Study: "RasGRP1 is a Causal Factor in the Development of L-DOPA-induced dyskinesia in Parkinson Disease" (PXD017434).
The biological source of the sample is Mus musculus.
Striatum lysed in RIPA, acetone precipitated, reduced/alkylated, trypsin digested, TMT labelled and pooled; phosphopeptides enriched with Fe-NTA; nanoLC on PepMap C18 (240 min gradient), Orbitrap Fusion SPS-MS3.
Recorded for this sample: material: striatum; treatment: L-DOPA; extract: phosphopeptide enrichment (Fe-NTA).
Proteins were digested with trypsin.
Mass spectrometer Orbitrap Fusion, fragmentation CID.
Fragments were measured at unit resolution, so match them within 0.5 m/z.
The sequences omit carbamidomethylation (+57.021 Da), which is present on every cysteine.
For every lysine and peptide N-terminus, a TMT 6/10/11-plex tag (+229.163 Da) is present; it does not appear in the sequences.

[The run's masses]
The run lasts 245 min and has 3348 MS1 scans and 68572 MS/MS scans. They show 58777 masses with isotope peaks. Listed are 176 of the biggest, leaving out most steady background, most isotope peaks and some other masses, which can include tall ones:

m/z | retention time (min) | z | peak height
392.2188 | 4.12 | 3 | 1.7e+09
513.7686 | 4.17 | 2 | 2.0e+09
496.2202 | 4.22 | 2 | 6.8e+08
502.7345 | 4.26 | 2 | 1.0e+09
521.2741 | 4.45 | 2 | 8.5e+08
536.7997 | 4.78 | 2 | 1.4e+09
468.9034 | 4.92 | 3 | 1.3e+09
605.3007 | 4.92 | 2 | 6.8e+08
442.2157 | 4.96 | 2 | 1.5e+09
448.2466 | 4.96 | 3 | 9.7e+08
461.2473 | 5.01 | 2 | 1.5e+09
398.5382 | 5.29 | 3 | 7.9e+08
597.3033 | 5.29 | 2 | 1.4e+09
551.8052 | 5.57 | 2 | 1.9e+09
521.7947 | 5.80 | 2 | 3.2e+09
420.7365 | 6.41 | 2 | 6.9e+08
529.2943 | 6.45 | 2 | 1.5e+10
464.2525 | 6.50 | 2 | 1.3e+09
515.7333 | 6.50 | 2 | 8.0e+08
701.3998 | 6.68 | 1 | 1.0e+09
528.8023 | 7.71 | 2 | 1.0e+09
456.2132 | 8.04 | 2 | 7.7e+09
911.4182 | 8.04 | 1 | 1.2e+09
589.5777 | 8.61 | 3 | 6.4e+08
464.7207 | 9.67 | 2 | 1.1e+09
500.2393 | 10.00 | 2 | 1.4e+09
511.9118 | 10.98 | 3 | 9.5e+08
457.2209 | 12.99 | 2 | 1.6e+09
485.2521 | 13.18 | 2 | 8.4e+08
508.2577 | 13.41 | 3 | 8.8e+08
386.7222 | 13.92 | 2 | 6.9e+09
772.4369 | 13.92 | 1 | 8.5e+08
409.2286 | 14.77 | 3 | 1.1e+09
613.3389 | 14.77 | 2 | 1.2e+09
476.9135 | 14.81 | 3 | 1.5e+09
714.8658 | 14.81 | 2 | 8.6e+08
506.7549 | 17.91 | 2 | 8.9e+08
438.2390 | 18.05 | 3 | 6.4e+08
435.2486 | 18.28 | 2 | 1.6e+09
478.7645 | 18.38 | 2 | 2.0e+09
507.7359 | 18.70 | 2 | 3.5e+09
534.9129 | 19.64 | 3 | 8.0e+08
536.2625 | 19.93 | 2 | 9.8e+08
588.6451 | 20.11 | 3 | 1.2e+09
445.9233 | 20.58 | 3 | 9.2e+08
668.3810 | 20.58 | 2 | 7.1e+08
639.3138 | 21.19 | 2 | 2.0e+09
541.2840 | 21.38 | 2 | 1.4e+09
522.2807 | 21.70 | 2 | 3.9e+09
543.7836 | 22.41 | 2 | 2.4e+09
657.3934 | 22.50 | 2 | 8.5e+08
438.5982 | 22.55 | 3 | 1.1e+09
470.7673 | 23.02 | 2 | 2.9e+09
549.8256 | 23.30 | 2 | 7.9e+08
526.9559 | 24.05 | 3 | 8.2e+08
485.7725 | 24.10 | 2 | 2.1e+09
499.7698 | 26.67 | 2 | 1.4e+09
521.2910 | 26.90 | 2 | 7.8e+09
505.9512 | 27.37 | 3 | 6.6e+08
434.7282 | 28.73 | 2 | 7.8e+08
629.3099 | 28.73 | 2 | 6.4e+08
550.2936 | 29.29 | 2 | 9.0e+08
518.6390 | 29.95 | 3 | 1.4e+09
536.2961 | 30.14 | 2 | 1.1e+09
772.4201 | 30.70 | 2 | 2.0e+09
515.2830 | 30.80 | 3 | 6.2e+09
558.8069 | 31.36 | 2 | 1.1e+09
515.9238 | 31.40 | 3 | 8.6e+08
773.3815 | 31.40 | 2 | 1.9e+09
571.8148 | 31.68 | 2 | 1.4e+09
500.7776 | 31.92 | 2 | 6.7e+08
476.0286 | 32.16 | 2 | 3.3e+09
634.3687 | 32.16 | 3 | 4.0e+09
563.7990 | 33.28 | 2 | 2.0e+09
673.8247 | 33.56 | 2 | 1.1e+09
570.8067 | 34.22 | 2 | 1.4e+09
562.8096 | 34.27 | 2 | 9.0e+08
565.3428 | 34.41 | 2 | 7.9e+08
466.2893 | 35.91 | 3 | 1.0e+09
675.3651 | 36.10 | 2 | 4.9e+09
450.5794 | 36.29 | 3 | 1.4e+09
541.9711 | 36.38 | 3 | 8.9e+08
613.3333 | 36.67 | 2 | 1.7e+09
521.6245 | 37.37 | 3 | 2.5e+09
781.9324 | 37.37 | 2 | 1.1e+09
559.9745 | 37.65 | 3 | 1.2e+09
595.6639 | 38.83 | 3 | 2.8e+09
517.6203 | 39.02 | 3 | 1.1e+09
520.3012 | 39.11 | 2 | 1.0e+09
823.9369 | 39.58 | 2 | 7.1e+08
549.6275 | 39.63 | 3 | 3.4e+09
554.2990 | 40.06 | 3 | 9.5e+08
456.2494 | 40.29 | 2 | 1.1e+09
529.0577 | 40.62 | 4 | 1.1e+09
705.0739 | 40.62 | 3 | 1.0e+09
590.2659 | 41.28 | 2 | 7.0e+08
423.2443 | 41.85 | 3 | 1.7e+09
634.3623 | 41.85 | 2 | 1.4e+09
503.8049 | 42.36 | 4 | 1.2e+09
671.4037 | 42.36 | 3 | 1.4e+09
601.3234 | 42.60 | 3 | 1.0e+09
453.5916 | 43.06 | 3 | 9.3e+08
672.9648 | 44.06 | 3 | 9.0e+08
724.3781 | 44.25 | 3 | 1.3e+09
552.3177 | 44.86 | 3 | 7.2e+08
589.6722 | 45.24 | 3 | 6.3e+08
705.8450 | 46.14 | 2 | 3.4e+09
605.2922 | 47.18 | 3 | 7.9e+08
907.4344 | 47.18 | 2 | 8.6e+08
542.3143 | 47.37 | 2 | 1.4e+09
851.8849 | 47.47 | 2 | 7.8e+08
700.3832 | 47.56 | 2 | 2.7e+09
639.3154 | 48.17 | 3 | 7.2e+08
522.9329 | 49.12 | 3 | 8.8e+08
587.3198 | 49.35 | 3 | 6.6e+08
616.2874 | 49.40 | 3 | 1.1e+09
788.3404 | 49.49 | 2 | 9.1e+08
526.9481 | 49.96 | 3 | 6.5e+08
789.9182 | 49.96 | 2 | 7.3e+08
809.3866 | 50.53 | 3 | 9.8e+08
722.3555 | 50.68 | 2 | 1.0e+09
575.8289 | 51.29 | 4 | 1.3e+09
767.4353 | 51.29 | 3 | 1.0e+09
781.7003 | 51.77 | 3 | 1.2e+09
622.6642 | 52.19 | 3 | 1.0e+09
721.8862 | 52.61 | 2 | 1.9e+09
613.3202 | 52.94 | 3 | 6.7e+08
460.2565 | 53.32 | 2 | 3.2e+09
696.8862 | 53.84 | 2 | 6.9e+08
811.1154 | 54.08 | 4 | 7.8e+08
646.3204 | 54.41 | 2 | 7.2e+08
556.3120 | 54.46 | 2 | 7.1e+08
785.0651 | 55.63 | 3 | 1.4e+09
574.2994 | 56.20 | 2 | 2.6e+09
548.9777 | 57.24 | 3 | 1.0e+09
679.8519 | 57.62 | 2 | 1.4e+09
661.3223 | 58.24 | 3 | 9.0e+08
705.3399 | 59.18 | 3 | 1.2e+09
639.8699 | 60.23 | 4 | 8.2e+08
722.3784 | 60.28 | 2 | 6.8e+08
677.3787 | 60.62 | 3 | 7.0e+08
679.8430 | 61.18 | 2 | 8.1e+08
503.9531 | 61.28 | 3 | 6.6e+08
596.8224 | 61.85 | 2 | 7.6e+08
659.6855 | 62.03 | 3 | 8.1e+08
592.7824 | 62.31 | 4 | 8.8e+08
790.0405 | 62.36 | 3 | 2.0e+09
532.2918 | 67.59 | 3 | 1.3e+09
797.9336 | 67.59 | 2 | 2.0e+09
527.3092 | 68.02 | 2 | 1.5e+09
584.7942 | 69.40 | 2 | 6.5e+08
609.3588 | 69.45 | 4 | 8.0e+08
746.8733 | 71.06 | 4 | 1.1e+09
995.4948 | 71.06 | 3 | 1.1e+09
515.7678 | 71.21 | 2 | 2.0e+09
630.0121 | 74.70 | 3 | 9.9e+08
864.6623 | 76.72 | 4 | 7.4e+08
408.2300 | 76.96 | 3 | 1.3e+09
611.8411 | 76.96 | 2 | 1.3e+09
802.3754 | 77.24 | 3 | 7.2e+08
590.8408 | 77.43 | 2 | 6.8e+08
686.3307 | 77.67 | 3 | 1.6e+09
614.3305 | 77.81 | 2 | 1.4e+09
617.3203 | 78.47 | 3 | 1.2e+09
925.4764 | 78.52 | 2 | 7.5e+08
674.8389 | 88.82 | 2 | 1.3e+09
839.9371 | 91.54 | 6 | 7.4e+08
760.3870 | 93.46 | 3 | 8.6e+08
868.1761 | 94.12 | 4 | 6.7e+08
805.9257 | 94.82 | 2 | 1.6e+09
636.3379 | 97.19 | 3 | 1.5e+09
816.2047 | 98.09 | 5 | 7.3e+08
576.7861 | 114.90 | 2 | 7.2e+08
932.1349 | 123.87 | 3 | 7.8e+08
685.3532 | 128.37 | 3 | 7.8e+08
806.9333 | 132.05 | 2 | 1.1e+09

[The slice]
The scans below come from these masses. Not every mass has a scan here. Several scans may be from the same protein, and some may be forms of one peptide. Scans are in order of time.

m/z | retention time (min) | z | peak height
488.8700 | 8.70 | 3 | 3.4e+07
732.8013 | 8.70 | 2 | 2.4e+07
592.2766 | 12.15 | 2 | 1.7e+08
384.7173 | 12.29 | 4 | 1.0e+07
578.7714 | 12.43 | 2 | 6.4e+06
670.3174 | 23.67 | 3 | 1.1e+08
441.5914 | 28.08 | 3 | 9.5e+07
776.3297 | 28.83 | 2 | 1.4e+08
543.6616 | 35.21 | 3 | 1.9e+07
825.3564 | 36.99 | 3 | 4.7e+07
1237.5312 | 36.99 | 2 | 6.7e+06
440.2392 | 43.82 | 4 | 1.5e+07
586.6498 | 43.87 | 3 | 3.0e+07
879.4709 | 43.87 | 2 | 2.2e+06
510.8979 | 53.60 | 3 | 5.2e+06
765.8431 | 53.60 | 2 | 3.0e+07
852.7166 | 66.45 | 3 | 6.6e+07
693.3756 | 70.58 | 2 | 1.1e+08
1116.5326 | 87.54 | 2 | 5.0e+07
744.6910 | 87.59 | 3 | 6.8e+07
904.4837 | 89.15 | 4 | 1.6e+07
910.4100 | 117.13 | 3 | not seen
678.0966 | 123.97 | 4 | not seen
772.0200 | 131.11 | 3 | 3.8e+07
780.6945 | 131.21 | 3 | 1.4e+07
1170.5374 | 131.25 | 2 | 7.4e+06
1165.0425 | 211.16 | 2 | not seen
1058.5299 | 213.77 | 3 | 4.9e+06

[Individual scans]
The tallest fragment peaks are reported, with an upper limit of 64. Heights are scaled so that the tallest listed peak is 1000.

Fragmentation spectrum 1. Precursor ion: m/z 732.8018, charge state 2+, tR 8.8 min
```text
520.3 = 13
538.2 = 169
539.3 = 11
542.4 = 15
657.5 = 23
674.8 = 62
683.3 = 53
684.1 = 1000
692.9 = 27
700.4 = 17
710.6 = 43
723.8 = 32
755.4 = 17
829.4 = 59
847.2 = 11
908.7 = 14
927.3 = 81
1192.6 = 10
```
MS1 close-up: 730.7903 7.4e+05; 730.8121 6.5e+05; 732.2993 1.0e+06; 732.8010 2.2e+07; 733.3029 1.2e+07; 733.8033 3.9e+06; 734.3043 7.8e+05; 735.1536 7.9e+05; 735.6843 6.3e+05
Peak annotations: y4 (538.2), y4 isotope (539.3), b4-H3PO4 (542.4), b5-H3PO4 (657.5), p-H3PO4++ (684.1), y6 (710.6), p-H2O++ (723.8), b5 (755.4), b7-H3PO4 (829.4), b7 (927.3), b10-H3PO4 (1192.6)
Proposed peptide: EGGS[Phospho]DGDHPER
Estimated confidence: 0.90
Protein: 17S U2 SnRNP complex component HTATSF1 (Htatsf1, Q8BGC0)

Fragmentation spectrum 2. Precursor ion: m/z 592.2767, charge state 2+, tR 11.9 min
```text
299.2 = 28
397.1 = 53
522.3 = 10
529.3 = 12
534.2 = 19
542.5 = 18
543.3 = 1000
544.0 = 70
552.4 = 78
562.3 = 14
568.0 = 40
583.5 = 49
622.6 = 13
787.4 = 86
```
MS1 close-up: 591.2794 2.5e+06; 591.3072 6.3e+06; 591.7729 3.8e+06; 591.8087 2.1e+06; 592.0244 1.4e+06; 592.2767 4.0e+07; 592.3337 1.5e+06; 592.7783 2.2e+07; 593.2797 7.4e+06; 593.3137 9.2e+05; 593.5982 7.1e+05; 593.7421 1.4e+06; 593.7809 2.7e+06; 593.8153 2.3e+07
Peak annotations: b1 (397.1), p-H3PO4++ (543.3), p-H2O++ (583.5), y6 (787.4)
Proposed peptide: S[Phospho]PQHYSR
Estimated confidence: 0.25
Protein: Isoform 4 of Actin-binding LIM protein 2 (Ablim2, Q8BL65-4) (or a close relative), if the peptide is right

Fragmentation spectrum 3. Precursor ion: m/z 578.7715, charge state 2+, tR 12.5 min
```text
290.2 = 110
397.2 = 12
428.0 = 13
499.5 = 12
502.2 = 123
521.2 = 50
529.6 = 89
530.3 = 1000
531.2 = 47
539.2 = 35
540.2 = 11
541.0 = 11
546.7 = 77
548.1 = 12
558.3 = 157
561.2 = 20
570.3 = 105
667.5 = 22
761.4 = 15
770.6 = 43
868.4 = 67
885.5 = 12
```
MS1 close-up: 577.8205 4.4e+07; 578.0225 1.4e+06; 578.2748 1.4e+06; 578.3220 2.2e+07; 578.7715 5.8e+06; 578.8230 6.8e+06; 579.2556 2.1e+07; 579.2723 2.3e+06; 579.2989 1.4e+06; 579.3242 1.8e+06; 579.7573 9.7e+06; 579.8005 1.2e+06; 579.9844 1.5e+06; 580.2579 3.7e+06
Peak annotations: -
Proposed peptide: no peptide assigned

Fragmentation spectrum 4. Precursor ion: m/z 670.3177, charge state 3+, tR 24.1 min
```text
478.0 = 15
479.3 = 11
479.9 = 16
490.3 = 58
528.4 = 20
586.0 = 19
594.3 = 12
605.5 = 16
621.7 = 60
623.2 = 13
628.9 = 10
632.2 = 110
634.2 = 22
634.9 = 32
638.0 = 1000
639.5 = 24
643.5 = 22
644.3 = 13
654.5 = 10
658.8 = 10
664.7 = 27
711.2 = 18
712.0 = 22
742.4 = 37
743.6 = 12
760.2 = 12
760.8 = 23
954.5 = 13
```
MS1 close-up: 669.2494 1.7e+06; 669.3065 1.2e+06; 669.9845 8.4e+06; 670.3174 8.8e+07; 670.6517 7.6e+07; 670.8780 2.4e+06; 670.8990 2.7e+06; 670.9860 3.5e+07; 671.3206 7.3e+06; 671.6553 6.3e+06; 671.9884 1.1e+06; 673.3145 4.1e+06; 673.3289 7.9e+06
Peak annotations: -
Proposed peptide: no confident match

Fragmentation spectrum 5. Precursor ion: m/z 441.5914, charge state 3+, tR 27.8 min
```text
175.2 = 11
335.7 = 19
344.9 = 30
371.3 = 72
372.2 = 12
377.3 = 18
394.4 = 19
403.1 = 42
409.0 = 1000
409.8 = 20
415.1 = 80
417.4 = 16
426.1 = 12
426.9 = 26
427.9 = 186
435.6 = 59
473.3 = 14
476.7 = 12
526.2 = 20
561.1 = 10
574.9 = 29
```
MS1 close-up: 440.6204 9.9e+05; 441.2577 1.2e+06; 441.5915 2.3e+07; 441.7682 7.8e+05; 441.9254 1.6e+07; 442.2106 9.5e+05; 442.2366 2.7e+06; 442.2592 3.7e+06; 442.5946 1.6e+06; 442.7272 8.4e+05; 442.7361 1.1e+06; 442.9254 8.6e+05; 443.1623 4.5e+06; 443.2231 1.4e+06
Peak annotations: b2++ (344.9), y3 (371.3), y3 isotope (372.2), p-H3PO4+++ (409.0), b4-H3PO4++ (427.9), p-H2O+++ (435.6), b6-H3PO4++ (526.2), b6++ (574.9)
Proposed peptide: KTPS[Phospho]PVR
Estimated confidence: 0.60
Close rivals: KT[Phospho]PSPVR [0.35]
The site of the modification is ambiguous.
Protein: Kinesin-like protein KIF1A (Kif1a, P33173)

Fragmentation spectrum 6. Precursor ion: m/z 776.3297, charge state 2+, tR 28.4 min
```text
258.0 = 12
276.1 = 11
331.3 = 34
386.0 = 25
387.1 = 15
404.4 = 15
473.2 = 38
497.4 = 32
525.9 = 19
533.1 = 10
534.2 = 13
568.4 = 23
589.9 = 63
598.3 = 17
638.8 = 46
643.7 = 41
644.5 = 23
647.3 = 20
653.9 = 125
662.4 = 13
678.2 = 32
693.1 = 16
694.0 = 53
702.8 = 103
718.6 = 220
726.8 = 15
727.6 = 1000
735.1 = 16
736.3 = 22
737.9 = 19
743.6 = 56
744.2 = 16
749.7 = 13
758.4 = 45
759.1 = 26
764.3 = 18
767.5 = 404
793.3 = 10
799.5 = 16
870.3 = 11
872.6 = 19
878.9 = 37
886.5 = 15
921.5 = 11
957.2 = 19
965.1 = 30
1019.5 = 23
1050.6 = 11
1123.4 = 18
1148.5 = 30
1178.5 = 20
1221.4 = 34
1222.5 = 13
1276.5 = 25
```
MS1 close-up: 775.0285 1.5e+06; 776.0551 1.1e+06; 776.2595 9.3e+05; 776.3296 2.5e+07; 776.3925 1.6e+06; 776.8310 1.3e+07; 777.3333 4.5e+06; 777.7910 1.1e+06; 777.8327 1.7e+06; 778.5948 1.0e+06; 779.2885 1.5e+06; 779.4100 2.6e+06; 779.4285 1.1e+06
Peak annotations: b1 (331.3), y3-H2O (386.0), b3-H3PO4 (497.4), b4-H3PO4 (568.4), b9-H3PO4++ (589.9), b9++ (638.8), b10-H3PO4++ (653.9), b10++ (702.8), p-H3PO4++ (727.6), b5-NH3 (736.3), p-H2O++ (767.5), b7-H3PO4 (921.5), b7 (1019.5), b8-H3PO4 (1050.6), y10-H3PO4 (1123.4), b8 (1148.5), b9-H3PO4 (1178.5), y10 (1221.4), y10 isotope (1222.5), b9 (1276.5)
Proposed peptide: TPS[Phospho]ASHEEQQE
Estimated confidence: 0.90
Close rivals: T[Phospho]PSASHEEQQE [0.05]
The site of the modification is ambiguous.
Protein: Small glutamine-rich tetratricopeptide repeat-containing protein alpha (Sgta, Q8BJU0)

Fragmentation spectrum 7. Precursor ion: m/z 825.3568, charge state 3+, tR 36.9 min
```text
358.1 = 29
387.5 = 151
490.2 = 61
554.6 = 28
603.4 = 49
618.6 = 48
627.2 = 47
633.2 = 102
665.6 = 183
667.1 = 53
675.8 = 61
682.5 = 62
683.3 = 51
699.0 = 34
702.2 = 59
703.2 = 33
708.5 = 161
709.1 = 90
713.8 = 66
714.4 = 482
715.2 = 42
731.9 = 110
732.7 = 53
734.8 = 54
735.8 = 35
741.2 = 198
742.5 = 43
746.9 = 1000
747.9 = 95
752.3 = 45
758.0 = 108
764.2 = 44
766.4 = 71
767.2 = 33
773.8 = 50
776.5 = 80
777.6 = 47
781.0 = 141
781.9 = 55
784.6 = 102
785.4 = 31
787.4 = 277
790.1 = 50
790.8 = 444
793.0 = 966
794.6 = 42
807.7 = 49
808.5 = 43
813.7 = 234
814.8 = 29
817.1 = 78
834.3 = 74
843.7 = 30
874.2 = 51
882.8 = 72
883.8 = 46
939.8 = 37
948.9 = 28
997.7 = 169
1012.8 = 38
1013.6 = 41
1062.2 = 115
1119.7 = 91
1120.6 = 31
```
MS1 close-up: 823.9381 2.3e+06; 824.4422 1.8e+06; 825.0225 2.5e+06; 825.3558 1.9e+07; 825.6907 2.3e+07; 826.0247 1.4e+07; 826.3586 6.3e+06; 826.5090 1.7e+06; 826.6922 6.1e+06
Peak annotations: b3++ (387.5), b7-H3PO4++ (618.6), b13+++ (665.6), b14+++ (708.5), b15-H3PO4+++ (714.4), b8++ (731.9), b15+++ (746.9), b16+++ (790.8), p-H3PO4+++ (793.0), b13++ (997.7), b14++ (1062.2), b15++ (1119.7)
Proposed peptide: AKDS[Phospho]HQQESTNNDEDMS
Estimated confidence: 0.95
Protein: Proenkephalin-A (Penk, P22005)

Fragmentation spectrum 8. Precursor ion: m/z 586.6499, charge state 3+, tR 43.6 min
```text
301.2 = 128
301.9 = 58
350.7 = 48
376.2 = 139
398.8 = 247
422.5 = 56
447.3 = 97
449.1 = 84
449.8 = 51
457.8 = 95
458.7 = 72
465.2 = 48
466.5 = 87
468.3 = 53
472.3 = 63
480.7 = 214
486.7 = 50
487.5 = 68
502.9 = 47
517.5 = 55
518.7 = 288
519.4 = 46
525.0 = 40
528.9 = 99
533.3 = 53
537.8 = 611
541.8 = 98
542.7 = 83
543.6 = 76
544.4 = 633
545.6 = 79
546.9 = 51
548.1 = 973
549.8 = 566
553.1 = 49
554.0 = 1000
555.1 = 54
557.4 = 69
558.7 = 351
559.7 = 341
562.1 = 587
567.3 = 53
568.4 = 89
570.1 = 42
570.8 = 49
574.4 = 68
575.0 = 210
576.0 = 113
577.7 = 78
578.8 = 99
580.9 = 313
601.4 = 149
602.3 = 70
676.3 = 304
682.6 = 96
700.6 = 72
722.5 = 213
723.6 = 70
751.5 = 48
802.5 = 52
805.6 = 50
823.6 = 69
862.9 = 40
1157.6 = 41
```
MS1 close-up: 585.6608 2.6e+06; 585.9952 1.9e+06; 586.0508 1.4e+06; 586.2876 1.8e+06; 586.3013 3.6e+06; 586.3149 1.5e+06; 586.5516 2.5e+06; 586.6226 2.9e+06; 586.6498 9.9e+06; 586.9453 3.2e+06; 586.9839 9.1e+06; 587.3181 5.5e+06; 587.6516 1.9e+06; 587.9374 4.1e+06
Peak annotations: y5-H3PO4++ (350.7), y1 (376.2), y2 (447.3), y6++ (468.3), b6++ (480.7), y7++ (518.7), y3 (544.4), y3 isotope (545.6), p-H3PO4+++ (554.0), b8-H3PO4++ (558.7), p-H2O+++ (580.9), y5-H3PO4 (700.6), b4 (722.5), b4 isotope (723.6), b5 (823.6)
Proposed peptide: HLLETHSS[Phospho]PAK
Estimated confidence: 0.90
Close rivals: HLLETHS[Phospho]SPAK [0.10]
The site of the modification is ambiguous.
Protein: Aftiphilin (Aftph, Q80WT5)

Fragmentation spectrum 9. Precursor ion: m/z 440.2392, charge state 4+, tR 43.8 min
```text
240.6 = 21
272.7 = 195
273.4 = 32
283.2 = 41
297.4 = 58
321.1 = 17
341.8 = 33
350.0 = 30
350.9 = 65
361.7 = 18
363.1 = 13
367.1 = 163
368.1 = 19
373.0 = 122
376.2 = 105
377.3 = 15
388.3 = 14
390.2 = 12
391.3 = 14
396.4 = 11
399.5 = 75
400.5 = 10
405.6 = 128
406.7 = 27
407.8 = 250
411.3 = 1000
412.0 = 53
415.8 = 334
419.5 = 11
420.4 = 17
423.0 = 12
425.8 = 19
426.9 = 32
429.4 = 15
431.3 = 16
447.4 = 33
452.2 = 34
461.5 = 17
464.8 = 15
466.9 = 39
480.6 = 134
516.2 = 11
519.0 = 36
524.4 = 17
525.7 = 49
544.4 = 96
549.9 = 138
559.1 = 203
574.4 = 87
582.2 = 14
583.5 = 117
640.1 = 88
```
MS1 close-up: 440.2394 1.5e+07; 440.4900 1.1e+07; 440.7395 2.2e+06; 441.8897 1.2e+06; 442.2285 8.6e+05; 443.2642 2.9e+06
Same neutral mass as scan 8, in a different charge state and at about the same time. Recurring here: scan 8's y1, y2, y3 and y7++.
Peak annotations: y3++ (272.7), b3++ (297.4), y5-H3PO4++ (350.9), b1 (367.1), b1 isotope (368.1), y1 (376.2), y1 isotope (377.3), b8+++ or b9-H3PO4+++ (405.6), p-H3PO4++++ (415.8), y2 (447.4), a2 (452.2), y7++ (519.0), y3 (544.4), b8-H3PO4++ (559.1), y8-H2O++ (574.4), y8++ (583.5), y9++ (640.1)
Proposed peptide: HLLETHSS[Phospho]PAK
Estimated confidence: 0.90
Close rivals: HLLETHS[Phospho]SPAK [0.05]
The site of the modification is ambiguous.
Protein: Aftiphilin (Aftph, Q80WT5)

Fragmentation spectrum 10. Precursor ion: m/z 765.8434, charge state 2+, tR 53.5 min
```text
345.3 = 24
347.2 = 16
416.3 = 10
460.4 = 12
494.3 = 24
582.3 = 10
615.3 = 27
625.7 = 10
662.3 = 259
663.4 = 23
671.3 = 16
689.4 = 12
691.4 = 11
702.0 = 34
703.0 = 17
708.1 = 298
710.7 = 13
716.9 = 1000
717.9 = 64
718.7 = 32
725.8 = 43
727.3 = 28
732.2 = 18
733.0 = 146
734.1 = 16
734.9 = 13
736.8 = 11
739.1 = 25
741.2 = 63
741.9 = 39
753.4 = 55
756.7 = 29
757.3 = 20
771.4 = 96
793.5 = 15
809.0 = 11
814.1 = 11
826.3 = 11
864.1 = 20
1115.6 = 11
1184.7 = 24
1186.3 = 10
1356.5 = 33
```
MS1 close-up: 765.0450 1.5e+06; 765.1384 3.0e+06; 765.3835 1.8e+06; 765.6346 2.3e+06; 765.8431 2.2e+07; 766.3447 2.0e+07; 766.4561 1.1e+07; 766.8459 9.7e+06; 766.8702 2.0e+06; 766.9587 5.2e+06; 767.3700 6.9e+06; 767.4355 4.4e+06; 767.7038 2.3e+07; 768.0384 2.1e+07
Peak annotations: b1 (345.3), y4 (494.3), b4 (615.3), y6 (662.3), y6 isotope (663.4), p-H3PO4++ (716.9), p-H2O++ (756.7), b6-H3PO4 (771.4), b9 (1184.7), b11 (1356.5)
Proposed peptide: DAAQSS[Phospho]PAFGDR
Estimated confidence: 0.90
Close rivals: DAAQS[Phospho]SPAFGDR [0.10]
The site of the modification is ambiguous.
Protein: Delta-aminolevulinic acid dehydratase (Alad, P10518)

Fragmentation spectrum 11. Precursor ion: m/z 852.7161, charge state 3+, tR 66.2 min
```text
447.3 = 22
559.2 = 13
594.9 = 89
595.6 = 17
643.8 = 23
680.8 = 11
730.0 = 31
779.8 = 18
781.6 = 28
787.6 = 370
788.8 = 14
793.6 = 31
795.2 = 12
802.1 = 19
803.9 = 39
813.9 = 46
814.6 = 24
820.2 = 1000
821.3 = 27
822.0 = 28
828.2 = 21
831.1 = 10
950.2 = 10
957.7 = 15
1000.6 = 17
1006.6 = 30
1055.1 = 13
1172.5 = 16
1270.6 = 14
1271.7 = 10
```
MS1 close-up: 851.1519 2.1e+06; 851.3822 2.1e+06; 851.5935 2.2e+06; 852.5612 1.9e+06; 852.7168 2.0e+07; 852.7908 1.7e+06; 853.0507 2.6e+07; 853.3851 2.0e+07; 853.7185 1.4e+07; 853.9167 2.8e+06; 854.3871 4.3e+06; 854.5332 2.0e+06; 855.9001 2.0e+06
Peak annotations: y2 (447.3), y7-H3PO4++ (594.9), y7++ (643.8), y9++ (730.0), p-H3PO4+++ (820.2), b15-H3PO4++ (1006.6), b10-H3PO4 (1172.5)
Proposed peptide: AEEGGES[Phospho]EGDAS[Phospho]EKDAK
Estimated confidence: 0.90
Protein: 17S U2 SnRNP complex component HTATSF1 (Htatsf1, Q8BGC0)

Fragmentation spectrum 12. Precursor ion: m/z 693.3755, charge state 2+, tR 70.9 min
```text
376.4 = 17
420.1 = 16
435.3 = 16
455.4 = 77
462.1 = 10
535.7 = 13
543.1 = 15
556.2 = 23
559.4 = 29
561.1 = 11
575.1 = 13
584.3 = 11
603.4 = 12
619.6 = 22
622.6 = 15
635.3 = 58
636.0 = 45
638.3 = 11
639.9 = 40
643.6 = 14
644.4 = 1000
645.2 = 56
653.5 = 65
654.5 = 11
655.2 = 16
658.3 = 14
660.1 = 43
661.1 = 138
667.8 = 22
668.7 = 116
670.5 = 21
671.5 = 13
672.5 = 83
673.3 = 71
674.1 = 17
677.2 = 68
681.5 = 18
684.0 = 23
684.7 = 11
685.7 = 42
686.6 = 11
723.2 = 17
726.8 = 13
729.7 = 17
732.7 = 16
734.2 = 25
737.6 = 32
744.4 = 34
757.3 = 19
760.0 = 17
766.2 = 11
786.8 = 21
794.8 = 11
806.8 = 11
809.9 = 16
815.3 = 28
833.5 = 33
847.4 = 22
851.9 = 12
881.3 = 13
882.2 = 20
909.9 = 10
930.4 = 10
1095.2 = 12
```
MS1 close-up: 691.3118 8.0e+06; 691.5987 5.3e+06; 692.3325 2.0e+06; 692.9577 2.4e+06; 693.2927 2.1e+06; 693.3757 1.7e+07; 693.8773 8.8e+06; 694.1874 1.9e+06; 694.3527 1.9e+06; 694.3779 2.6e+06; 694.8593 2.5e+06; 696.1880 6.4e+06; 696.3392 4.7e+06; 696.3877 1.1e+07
Peak annotations: -
Proposed peptide: not identified

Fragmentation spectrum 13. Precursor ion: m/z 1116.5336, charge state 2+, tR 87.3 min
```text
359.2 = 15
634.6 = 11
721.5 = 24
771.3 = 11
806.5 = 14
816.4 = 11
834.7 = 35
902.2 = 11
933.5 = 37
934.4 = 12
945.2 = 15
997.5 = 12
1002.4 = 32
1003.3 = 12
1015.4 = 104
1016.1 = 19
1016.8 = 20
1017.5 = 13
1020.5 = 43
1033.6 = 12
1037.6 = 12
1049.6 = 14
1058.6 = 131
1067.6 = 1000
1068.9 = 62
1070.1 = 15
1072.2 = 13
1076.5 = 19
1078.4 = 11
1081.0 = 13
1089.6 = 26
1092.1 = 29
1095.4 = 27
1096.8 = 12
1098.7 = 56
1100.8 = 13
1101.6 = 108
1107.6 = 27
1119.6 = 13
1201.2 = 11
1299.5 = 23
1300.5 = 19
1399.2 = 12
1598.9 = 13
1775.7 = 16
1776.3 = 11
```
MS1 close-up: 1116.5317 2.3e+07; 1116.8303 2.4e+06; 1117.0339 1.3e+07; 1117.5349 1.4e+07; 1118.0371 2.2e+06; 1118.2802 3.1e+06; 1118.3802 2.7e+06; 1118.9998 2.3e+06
Peak annotations: b5 (721.5), y7 (771.3), b6 (834.7), b7 (933.5), b7 isotope (934.4), b8-H2O (1002.4), b8-H2O isotope (1003.3), y11-H3PO4 (1015.4), b8 (1020.5), p-H3PO4++ (1067.6), y11-H2O (1095.4), b9-H2O (1101.6), p-H2O++ (1107.6), y13 (1299.5)
Proposed peptide: TSSESIVSVPASSTSGS[Phospho]PSR
Estimated confidence: 0.80
Close rivals: TSSESIVSVPASSTS[Phospho]GSPSR [0.10]; TSSESIVSVPASST[Phospho]SGSPSR [0.05]
The site of the modification is ambiguous.
Protein: Isoform 4 of Actin-binding LIM protein 2 (Ablim2, Q8BL65-4) (or a close relative)

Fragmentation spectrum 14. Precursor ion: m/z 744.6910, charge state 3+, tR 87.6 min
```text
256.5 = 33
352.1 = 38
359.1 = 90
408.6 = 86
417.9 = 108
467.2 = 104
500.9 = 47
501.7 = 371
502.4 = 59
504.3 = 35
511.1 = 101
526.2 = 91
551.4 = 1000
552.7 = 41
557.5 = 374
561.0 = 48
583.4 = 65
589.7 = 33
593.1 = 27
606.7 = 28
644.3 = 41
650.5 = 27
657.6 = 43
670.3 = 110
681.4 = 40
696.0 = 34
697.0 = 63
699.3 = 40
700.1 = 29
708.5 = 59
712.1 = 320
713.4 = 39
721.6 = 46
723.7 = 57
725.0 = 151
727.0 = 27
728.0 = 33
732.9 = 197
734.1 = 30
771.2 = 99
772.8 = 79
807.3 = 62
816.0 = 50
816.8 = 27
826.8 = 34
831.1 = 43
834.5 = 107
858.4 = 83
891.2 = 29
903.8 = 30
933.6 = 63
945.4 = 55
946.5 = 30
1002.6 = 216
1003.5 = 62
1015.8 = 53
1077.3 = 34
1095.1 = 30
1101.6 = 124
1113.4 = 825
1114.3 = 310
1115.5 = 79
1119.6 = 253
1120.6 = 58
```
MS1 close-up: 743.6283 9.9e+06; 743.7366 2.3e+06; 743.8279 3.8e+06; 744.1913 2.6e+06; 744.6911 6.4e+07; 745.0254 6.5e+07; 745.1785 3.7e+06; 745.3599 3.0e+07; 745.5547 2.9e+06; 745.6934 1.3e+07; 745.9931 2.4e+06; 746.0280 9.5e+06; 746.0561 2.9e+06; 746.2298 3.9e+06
Peak annotations: y3 (359.1), b6++ or b2 (417.9), b7++ (467.2), y4 (526.2), y11++ (557.5), y5 (583.4), y12++ (606.7), b11++ (644.3), y13++ (650.5), y6 (670.3), p-H3PO4+++ (712.1), y7 (771.2), b6 (834.5), y8 (858.4), b7 (933.6), y9 (945.4), y9 isotope (946.5), b8-H2O (1002.6), b8-H2O isotope (1003.5), b9-H2O (1101.6), y11 (1113.4), y11 isotope (1114.3), b9 (1119.6), b9 isotope (1120.6)
Proposed peptide: TSSESIVSVPASSTSGS[Phospho]PSR
Estimated confidence: 0.90
Close rivals: TSSESIVSVPASSTSGSPS[Phospho]R [0.05]
The site of the modification is ambiguous.
Protein: Isoform 4 of Actin-binding LIM protein 2 (Ablim2, Q8BL65-4) (or a close relative)

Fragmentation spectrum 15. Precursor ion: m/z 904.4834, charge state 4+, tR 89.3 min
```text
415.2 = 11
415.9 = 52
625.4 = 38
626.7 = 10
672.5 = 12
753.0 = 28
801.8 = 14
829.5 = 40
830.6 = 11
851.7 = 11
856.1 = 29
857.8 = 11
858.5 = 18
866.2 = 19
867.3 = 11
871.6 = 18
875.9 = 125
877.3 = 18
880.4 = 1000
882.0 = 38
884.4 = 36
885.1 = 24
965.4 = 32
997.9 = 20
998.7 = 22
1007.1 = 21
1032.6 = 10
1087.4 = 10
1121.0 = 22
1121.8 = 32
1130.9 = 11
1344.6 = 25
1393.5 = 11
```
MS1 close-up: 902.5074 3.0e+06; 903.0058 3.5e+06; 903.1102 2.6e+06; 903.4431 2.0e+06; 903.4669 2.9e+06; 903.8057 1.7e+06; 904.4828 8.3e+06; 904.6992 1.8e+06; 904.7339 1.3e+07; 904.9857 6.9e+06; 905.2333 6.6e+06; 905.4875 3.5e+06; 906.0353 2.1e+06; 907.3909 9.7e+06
Peak annotations: y3++ (415.9), b5 (625.4), b12-H3PO4++ (753.0), p-H3PO4++++ (880.4), y22+++ (965.4), y16++ (1007.1), b10-H3PO4 (1032.6), y6-H2O (1121.8), b25-H3PO4++ (1344.6)
Proposed peptide: GGAPLPPSGS[Phospho]KDQAVGAGGEFGGHDKPK
Estimated confidence: 0.45
Close rivals: GGAPLPPS[Phospho]GSKDQAVGAGGEFGGHDKPK [0.45]
The site of the modification is ambiguous.
Protein: Vesicular inhibitory amino acid transporter (Slc32a1, O35633)

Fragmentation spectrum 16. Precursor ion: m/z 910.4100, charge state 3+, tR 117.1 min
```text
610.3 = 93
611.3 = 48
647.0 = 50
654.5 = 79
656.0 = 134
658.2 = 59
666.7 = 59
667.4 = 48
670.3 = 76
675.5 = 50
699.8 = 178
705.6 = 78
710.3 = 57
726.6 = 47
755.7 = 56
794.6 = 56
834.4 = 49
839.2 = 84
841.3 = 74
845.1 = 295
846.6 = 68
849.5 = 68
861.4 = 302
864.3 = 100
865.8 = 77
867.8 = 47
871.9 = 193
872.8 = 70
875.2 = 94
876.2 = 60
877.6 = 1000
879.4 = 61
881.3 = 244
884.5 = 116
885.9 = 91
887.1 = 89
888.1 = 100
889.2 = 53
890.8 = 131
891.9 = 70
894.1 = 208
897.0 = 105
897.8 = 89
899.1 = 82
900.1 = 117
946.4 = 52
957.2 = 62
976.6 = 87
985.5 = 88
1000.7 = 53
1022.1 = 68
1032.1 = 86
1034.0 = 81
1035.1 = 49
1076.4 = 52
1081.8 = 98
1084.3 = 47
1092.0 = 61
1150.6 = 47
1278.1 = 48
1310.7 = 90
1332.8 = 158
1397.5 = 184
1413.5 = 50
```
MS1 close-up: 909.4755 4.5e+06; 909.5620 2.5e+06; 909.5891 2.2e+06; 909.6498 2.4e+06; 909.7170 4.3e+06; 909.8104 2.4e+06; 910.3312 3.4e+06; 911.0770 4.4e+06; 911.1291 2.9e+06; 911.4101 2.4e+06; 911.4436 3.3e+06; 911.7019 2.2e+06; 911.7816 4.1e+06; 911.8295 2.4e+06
Peak annotations: y11++ (656.0), b5 (794.6), y7 (834.4), p-H3PO4+++ (877.6), b6 (881.3), b21++ (1278.1), y11 (1310.7), b10 (1332.8), y12 (1397.5)
Proposed peptide: QSYGESPQLLSPT[Phospho]PTEGDQDDR
Estimated confidence: 0.75
Close rivals: QSYGESPQLLSPTPT[Phospho]EGDQDDR [0.10]; QSYGESPQLLS[Phospho]PTPTEGDQDDR [0.05]
The site of the modification is ambiguous.
Protein: Isoform 4 of Actin-binding LIM protein 2 (Ablim2, Q8BL65-4) (or a close relative)

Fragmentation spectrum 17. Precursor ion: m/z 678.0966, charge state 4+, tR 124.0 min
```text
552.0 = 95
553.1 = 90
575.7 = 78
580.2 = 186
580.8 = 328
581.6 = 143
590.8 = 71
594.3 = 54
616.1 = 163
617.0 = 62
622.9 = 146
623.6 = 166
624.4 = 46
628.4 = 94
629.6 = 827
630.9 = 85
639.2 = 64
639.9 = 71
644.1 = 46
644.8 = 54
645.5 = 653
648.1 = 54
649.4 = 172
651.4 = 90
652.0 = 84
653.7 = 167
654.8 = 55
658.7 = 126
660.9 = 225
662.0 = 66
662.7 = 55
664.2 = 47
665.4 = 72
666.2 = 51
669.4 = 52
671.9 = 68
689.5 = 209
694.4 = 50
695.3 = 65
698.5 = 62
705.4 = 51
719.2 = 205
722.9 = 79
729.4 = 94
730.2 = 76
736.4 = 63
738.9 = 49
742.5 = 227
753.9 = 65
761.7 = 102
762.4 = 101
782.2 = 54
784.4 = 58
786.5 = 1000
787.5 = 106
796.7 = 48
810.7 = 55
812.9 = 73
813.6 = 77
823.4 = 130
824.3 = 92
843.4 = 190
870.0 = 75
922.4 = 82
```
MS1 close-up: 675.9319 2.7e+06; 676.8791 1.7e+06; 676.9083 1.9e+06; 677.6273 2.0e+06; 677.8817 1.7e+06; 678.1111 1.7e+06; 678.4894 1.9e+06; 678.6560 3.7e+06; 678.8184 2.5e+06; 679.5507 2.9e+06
Peak annotations: y15+++ (580.8), y11++ (622.9), b4 (729.4), y6 (762.4)
Proposed peptide: LWEALQDHRSCAGPPACSLRR
Estimated confidence: 0.50
Protein: Isoform 4 of Transcription factor E4F1 (E4f1, Q8CCE9-4) (or a close relative), if the peptide is right

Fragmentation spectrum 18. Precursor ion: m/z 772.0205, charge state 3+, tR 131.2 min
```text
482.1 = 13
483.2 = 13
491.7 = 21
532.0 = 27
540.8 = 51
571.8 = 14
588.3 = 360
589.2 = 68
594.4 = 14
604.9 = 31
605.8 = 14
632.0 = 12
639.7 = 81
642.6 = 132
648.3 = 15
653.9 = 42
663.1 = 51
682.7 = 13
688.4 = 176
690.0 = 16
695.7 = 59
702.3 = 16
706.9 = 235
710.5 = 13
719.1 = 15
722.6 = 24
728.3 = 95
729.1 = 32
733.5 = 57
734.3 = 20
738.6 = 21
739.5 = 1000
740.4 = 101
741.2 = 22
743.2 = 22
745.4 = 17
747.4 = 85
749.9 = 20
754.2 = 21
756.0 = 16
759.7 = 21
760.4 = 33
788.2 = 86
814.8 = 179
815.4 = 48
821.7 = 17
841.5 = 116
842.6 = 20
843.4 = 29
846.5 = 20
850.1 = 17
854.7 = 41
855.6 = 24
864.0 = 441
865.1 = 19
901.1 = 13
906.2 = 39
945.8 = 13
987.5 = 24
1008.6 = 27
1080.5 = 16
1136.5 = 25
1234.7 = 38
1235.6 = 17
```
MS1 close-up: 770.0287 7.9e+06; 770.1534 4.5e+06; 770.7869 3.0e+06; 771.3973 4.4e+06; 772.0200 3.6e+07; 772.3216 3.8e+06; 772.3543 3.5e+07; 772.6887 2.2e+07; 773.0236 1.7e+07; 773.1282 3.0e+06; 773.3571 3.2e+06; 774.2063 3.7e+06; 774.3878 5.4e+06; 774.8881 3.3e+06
Peak annotations: y5 (588.3), y5 isotope (589.2), b10-H3PO4++ (604.9), b10++ (653.9), b11-H3PO4++ (688.4), y13++ (788.2), b13-H3PO4++ (814.8), y7 (841.5), y7 isotope (842.6), b13++ (864.0), y8 (1008.6), y10 (1234.7), y10 isotope (1235.6)
Proposed peptide: SGQAS[Phospho]PSRPES[Phospho]PRPPFDL
Estimated confidence: 0.75
Close rivals: S[Phospho]GQASPSRPES[Phospho]PRPPFDL [0.25]
The site of the modification is ambiguous.
Protein: Isoform 4 of Dynamin-1 (Dnm1, P39053-4) (or a close relative)

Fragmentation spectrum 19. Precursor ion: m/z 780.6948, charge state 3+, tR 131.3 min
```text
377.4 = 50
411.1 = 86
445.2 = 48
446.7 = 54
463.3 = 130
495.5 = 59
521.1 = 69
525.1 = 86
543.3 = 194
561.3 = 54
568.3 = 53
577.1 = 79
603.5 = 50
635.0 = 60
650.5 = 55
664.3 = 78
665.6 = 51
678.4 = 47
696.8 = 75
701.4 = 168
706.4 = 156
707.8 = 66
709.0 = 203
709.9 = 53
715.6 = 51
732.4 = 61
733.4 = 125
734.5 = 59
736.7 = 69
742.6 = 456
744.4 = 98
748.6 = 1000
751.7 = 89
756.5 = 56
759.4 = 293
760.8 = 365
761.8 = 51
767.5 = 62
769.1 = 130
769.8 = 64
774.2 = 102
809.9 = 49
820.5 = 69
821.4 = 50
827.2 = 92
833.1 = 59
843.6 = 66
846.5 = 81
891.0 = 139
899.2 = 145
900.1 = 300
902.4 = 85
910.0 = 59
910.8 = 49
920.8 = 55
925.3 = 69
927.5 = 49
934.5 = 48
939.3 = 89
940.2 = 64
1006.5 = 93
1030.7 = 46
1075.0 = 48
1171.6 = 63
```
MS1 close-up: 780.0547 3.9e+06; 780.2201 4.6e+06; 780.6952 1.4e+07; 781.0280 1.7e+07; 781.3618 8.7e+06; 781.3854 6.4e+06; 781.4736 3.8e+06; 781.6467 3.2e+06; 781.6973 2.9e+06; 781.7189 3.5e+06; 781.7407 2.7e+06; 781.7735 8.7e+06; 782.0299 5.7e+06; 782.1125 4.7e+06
Peak annotations: b1 (377.4), y4++ (411.1), y2-H3PO4 (445.2), y2 (543.3), b9++ (603.5), b4 (664.3), y3 (706.4), y11-H3PO4++ (733.4), b5-H2O (759.4), b12++ (760.8), y4 (820.5), a6 (846.5), y6 (1006.5)
Proposed peptide: FAESLPSDEEGENYS[Phospho]K
Estimated confidence: 0.70
Close rivals: FAESLPSDEEGENY[Phospho]SK [0.30]
The site of the modification is ambiguous.
Protein: Proenkephalin-A (Penk, P22005)

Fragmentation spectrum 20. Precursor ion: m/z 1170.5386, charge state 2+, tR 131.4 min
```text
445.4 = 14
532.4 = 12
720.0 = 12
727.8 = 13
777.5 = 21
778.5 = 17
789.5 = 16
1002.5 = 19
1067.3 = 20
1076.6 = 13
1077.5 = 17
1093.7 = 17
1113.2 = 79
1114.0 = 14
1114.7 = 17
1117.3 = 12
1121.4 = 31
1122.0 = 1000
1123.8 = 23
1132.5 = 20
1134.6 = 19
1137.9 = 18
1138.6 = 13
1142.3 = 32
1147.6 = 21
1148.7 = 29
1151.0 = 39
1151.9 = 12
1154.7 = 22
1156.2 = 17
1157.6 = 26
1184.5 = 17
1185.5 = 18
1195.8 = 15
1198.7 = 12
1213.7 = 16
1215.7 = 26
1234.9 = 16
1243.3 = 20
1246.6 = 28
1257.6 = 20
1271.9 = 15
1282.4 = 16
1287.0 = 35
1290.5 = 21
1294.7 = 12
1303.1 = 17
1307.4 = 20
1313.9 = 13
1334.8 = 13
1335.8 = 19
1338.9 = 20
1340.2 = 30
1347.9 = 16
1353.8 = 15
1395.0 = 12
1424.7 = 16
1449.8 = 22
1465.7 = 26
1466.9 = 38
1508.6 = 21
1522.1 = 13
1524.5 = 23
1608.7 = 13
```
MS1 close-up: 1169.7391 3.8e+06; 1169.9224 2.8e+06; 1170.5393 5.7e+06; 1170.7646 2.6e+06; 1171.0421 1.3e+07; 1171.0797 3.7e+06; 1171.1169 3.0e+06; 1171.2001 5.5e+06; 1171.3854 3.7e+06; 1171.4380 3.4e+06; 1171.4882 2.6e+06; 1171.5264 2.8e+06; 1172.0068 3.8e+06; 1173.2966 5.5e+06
Peak annotations: b5 (777.5), p-H3PO4++ (1122.0), y8-H2O (1246.6), y11-H3PO4 (1465.7)
Proposed peptide: FAESLPSDEEGENYS[Phospho]K
Estimated confidence: 0.70
Close rivals: FAESLPSDEEGENY[Phospho]SK [0.10]; FAESLPS[Phospho]DEEGENYSK [0.05]
The site of the modification is ambiguous.
Protein: Proenkephalin-A (Penk, P22005)

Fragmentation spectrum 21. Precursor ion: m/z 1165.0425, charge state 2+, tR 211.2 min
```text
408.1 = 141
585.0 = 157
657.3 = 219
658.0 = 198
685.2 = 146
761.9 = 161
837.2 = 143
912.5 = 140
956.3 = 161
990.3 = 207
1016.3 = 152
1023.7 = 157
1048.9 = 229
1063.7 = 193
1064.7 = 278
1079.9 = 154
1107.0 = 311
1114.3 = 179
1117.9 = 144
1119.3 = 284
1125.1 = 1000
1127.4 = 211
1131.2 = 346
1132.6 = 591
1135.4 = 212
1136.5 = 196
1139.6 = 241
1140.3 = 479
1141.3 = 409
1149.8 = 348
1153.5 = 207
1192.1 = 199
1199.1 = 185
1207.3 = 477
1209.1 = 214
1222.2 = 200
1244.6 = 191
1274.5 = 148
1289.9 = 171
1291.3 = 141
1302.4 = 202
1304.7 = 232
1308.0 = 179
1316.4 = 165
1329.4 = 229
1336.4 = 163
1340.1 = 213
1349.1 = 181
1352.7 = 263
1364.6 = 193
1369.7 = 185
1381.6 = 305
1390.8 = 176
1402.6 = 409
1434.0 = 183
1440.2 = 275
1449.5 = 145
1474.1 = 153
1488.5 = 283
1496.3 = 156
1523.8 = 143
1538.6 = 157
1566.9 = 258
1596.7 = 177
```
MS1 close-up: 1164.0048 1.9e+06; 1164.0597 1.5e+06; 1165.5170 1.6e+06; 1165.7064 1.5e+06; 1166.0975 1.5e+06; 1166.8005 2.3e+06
Peak annotations: -
Proposed peptide: no confident match

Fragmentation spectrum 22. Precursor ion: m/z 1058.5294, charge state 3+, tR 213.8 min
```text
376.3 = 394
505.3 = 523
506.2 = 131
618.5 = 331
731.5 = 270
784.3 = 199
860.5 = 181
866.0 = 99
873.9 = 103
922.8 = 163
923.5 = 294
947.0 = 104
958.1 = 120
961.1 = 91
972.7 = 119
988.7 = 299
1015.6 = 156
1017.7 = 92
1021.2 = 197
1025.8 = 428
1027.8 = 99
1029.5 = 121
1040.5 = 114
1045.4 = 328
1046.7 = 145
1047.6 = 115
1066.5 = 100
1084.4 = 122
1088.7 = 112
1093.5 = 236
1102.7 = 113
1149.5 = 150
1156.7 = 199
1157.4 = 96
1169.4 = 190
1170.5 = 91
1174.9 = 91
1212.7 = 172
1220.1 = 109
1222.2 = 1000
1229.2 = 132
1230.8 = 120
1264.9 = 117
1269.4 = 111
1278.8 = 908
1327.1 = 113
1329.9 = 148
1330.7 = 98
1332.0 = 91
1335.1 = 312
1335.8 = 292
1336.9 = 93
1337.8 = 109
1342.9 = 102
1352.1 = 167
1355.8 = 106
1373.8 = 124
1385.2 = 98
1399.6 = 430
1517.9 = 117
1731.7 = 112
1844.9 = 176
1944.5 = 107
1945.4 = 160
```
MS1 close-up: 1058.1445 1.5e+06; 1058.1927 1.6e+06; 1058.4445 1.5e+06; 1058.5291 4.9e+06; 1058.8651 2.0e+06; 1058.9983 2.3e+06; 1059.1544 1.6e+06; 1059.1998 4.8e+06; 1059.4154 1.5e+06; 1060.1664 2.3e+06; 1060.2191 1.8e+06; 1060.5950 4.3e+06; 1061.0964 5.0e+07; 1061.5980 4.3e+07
Peak annotations: y1 (376.3), y2 (505.3), y2 isotope (506.2), y3 (618.5), y4 (731.5), y5 (860.5), b15-H3PO4++ (873.9), b16++ (972.7), y6 (988.7), p-H3PO4+++ (1025.8), b18++ (1093.5), b20++ (1222.2), y8 (1230.8), b21++ (1278.8), y9 (1329.9), y9 isotope (1330.7), b22++ (1335.1), b23++ (1399.6), b14 (1731.7), b15 (1844.9)
Proposed peptide: LSN[Deamidated]GSIDSTDDT[Phospho]SQIVELQELLEK
Estimated confidence: 0.90
Protein: Liprin-alpha-2 (Ppfia2, Q8BSS9)

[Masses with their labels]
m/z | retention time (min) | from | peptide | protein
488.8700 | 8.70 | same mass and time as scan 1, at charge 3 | EGGS[Phospho]DGDHPER | Htatsf1
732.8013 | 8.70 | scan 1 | EGGS[Phospho]DGDHPER | Htatsf1
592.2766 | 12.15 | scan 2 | S[Phospho]PQHYSR (only a guess) | Ablim2 (or a close relative), if the peptide is right
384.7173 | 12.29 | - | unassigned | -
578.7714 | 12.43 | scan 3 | unassigned | -
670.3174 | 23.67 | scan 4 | unassigned | -
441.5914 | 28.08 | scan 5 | KTPS[Phospho]PVR (site uncertain) | Kif1a
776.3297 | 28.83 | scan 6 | TPS[Phospho]ASHEEQQE (site uncertain) | Sgta
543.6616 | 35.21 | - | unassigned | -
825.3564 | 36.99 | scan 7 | AKDS[Phospho]HQQESTNNDEDMS | Penk
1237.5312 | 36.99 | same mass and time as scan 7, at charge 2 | AKDS[Phospho]HQQESTNNDEDMS | Penk
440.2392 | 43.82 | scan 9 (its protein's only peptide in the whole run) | HLLETHSS[Phospho]PAK (site uncertain) | Aftph (rests on one peptide)
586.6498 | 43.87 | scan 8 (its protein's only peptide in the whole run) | HLLETHSS[Phospho]PAK (site uncertain) | Aftph (rests on one peptide)
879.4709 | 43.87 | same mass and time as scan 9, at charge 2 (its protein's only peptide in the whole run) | HLLETHSS[Phospho]PAK (site uncertain) | Aftph (rests on one peptide)
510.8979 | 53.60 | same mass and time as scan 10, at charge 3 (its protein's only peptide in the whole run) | DAAQSS[Phospho]PAFGDR (site uncertain) | Alad (rests on one peptide)
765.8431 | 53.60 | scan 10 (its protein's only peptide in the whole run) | DAAQSS[Phospho]PAFGDR (site uncertain) | Alad (rests on one peptide)
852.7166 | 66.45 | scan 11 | AEEGGES[Phospho]EGDAS[Phospho]EKDAK | Htatsf1
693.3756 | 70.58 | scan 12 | unassigned | -
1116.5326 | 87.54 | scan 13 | TSSESIVSVPASSTSGS[Phospho]PSR (site uncertain) | Ablim2 (or a close relative)
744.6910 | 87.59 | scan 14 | TSSESIVSVPASSTSGS[Phospho]PSR (site uncertain) | Ablim2 (or a close relative)
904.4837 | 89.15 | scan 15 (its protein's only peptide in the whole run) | GGAPLPPSGS[Phospho]KDQAVGAGGEFGGHDKPK (site uncertain) | Slc32a1 (rests on one peptide)
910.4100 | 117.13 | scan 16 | QSYGESPQLLSPT[Phospho]PTEGDQDDR (site uncertain) | Ablim2 (or a close relative)
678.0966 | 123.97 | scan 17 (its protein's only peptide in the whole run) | LWEALQDHRSCAGPPACSLRR (uncertain) | E4f1 (or a close relative), if the peptide is right (rests on one peptide)
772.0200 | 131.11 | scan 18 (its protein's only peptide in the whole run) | SGQAS[Phospho]PSRPES[Phospho]PRPPFDL (site uncertain) | Dnm1 (or a close relative) (rests on one peptide)
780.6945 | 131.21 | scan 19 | FAESLPSDEEGENYS[Phospho]K (site uncertain) | Penk
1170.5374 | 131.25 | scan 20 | FAESLPSDEEGENYS[Phospho]K (site uncertain) | Penk
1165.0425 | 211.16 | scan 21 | unassigned | -
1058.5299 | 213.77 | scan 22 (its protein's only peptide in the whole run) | LSN[Deamidated]GSIDSTDDT[Phospho]SQIVELQELLEK | Ppfia2 (rests on one peptide)

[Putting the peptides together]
- Scans 1 and 11: 2 peptides of 17S U2 SnRNP complex component HTATSF1 (Htatsf1, Q8BGC0). These scans cover residues 435-462 of its 757 residues.
- Scans 7, 19 and 20: 2 peptides of Proenkephalin-A (Penk, P22005). These scans cover residues 168-184 and 238-253 of its 268 residues.
- Scans 13, 14 and 16: 2 peptides of Isoform 4 of Actin-binding LIM protein 2 (Ablim2, Q8BL65-4). These scans cover residues 278-297 and 346-367 of its 617 residues. Each could also come from a close relative. Scan 2 may belong here too.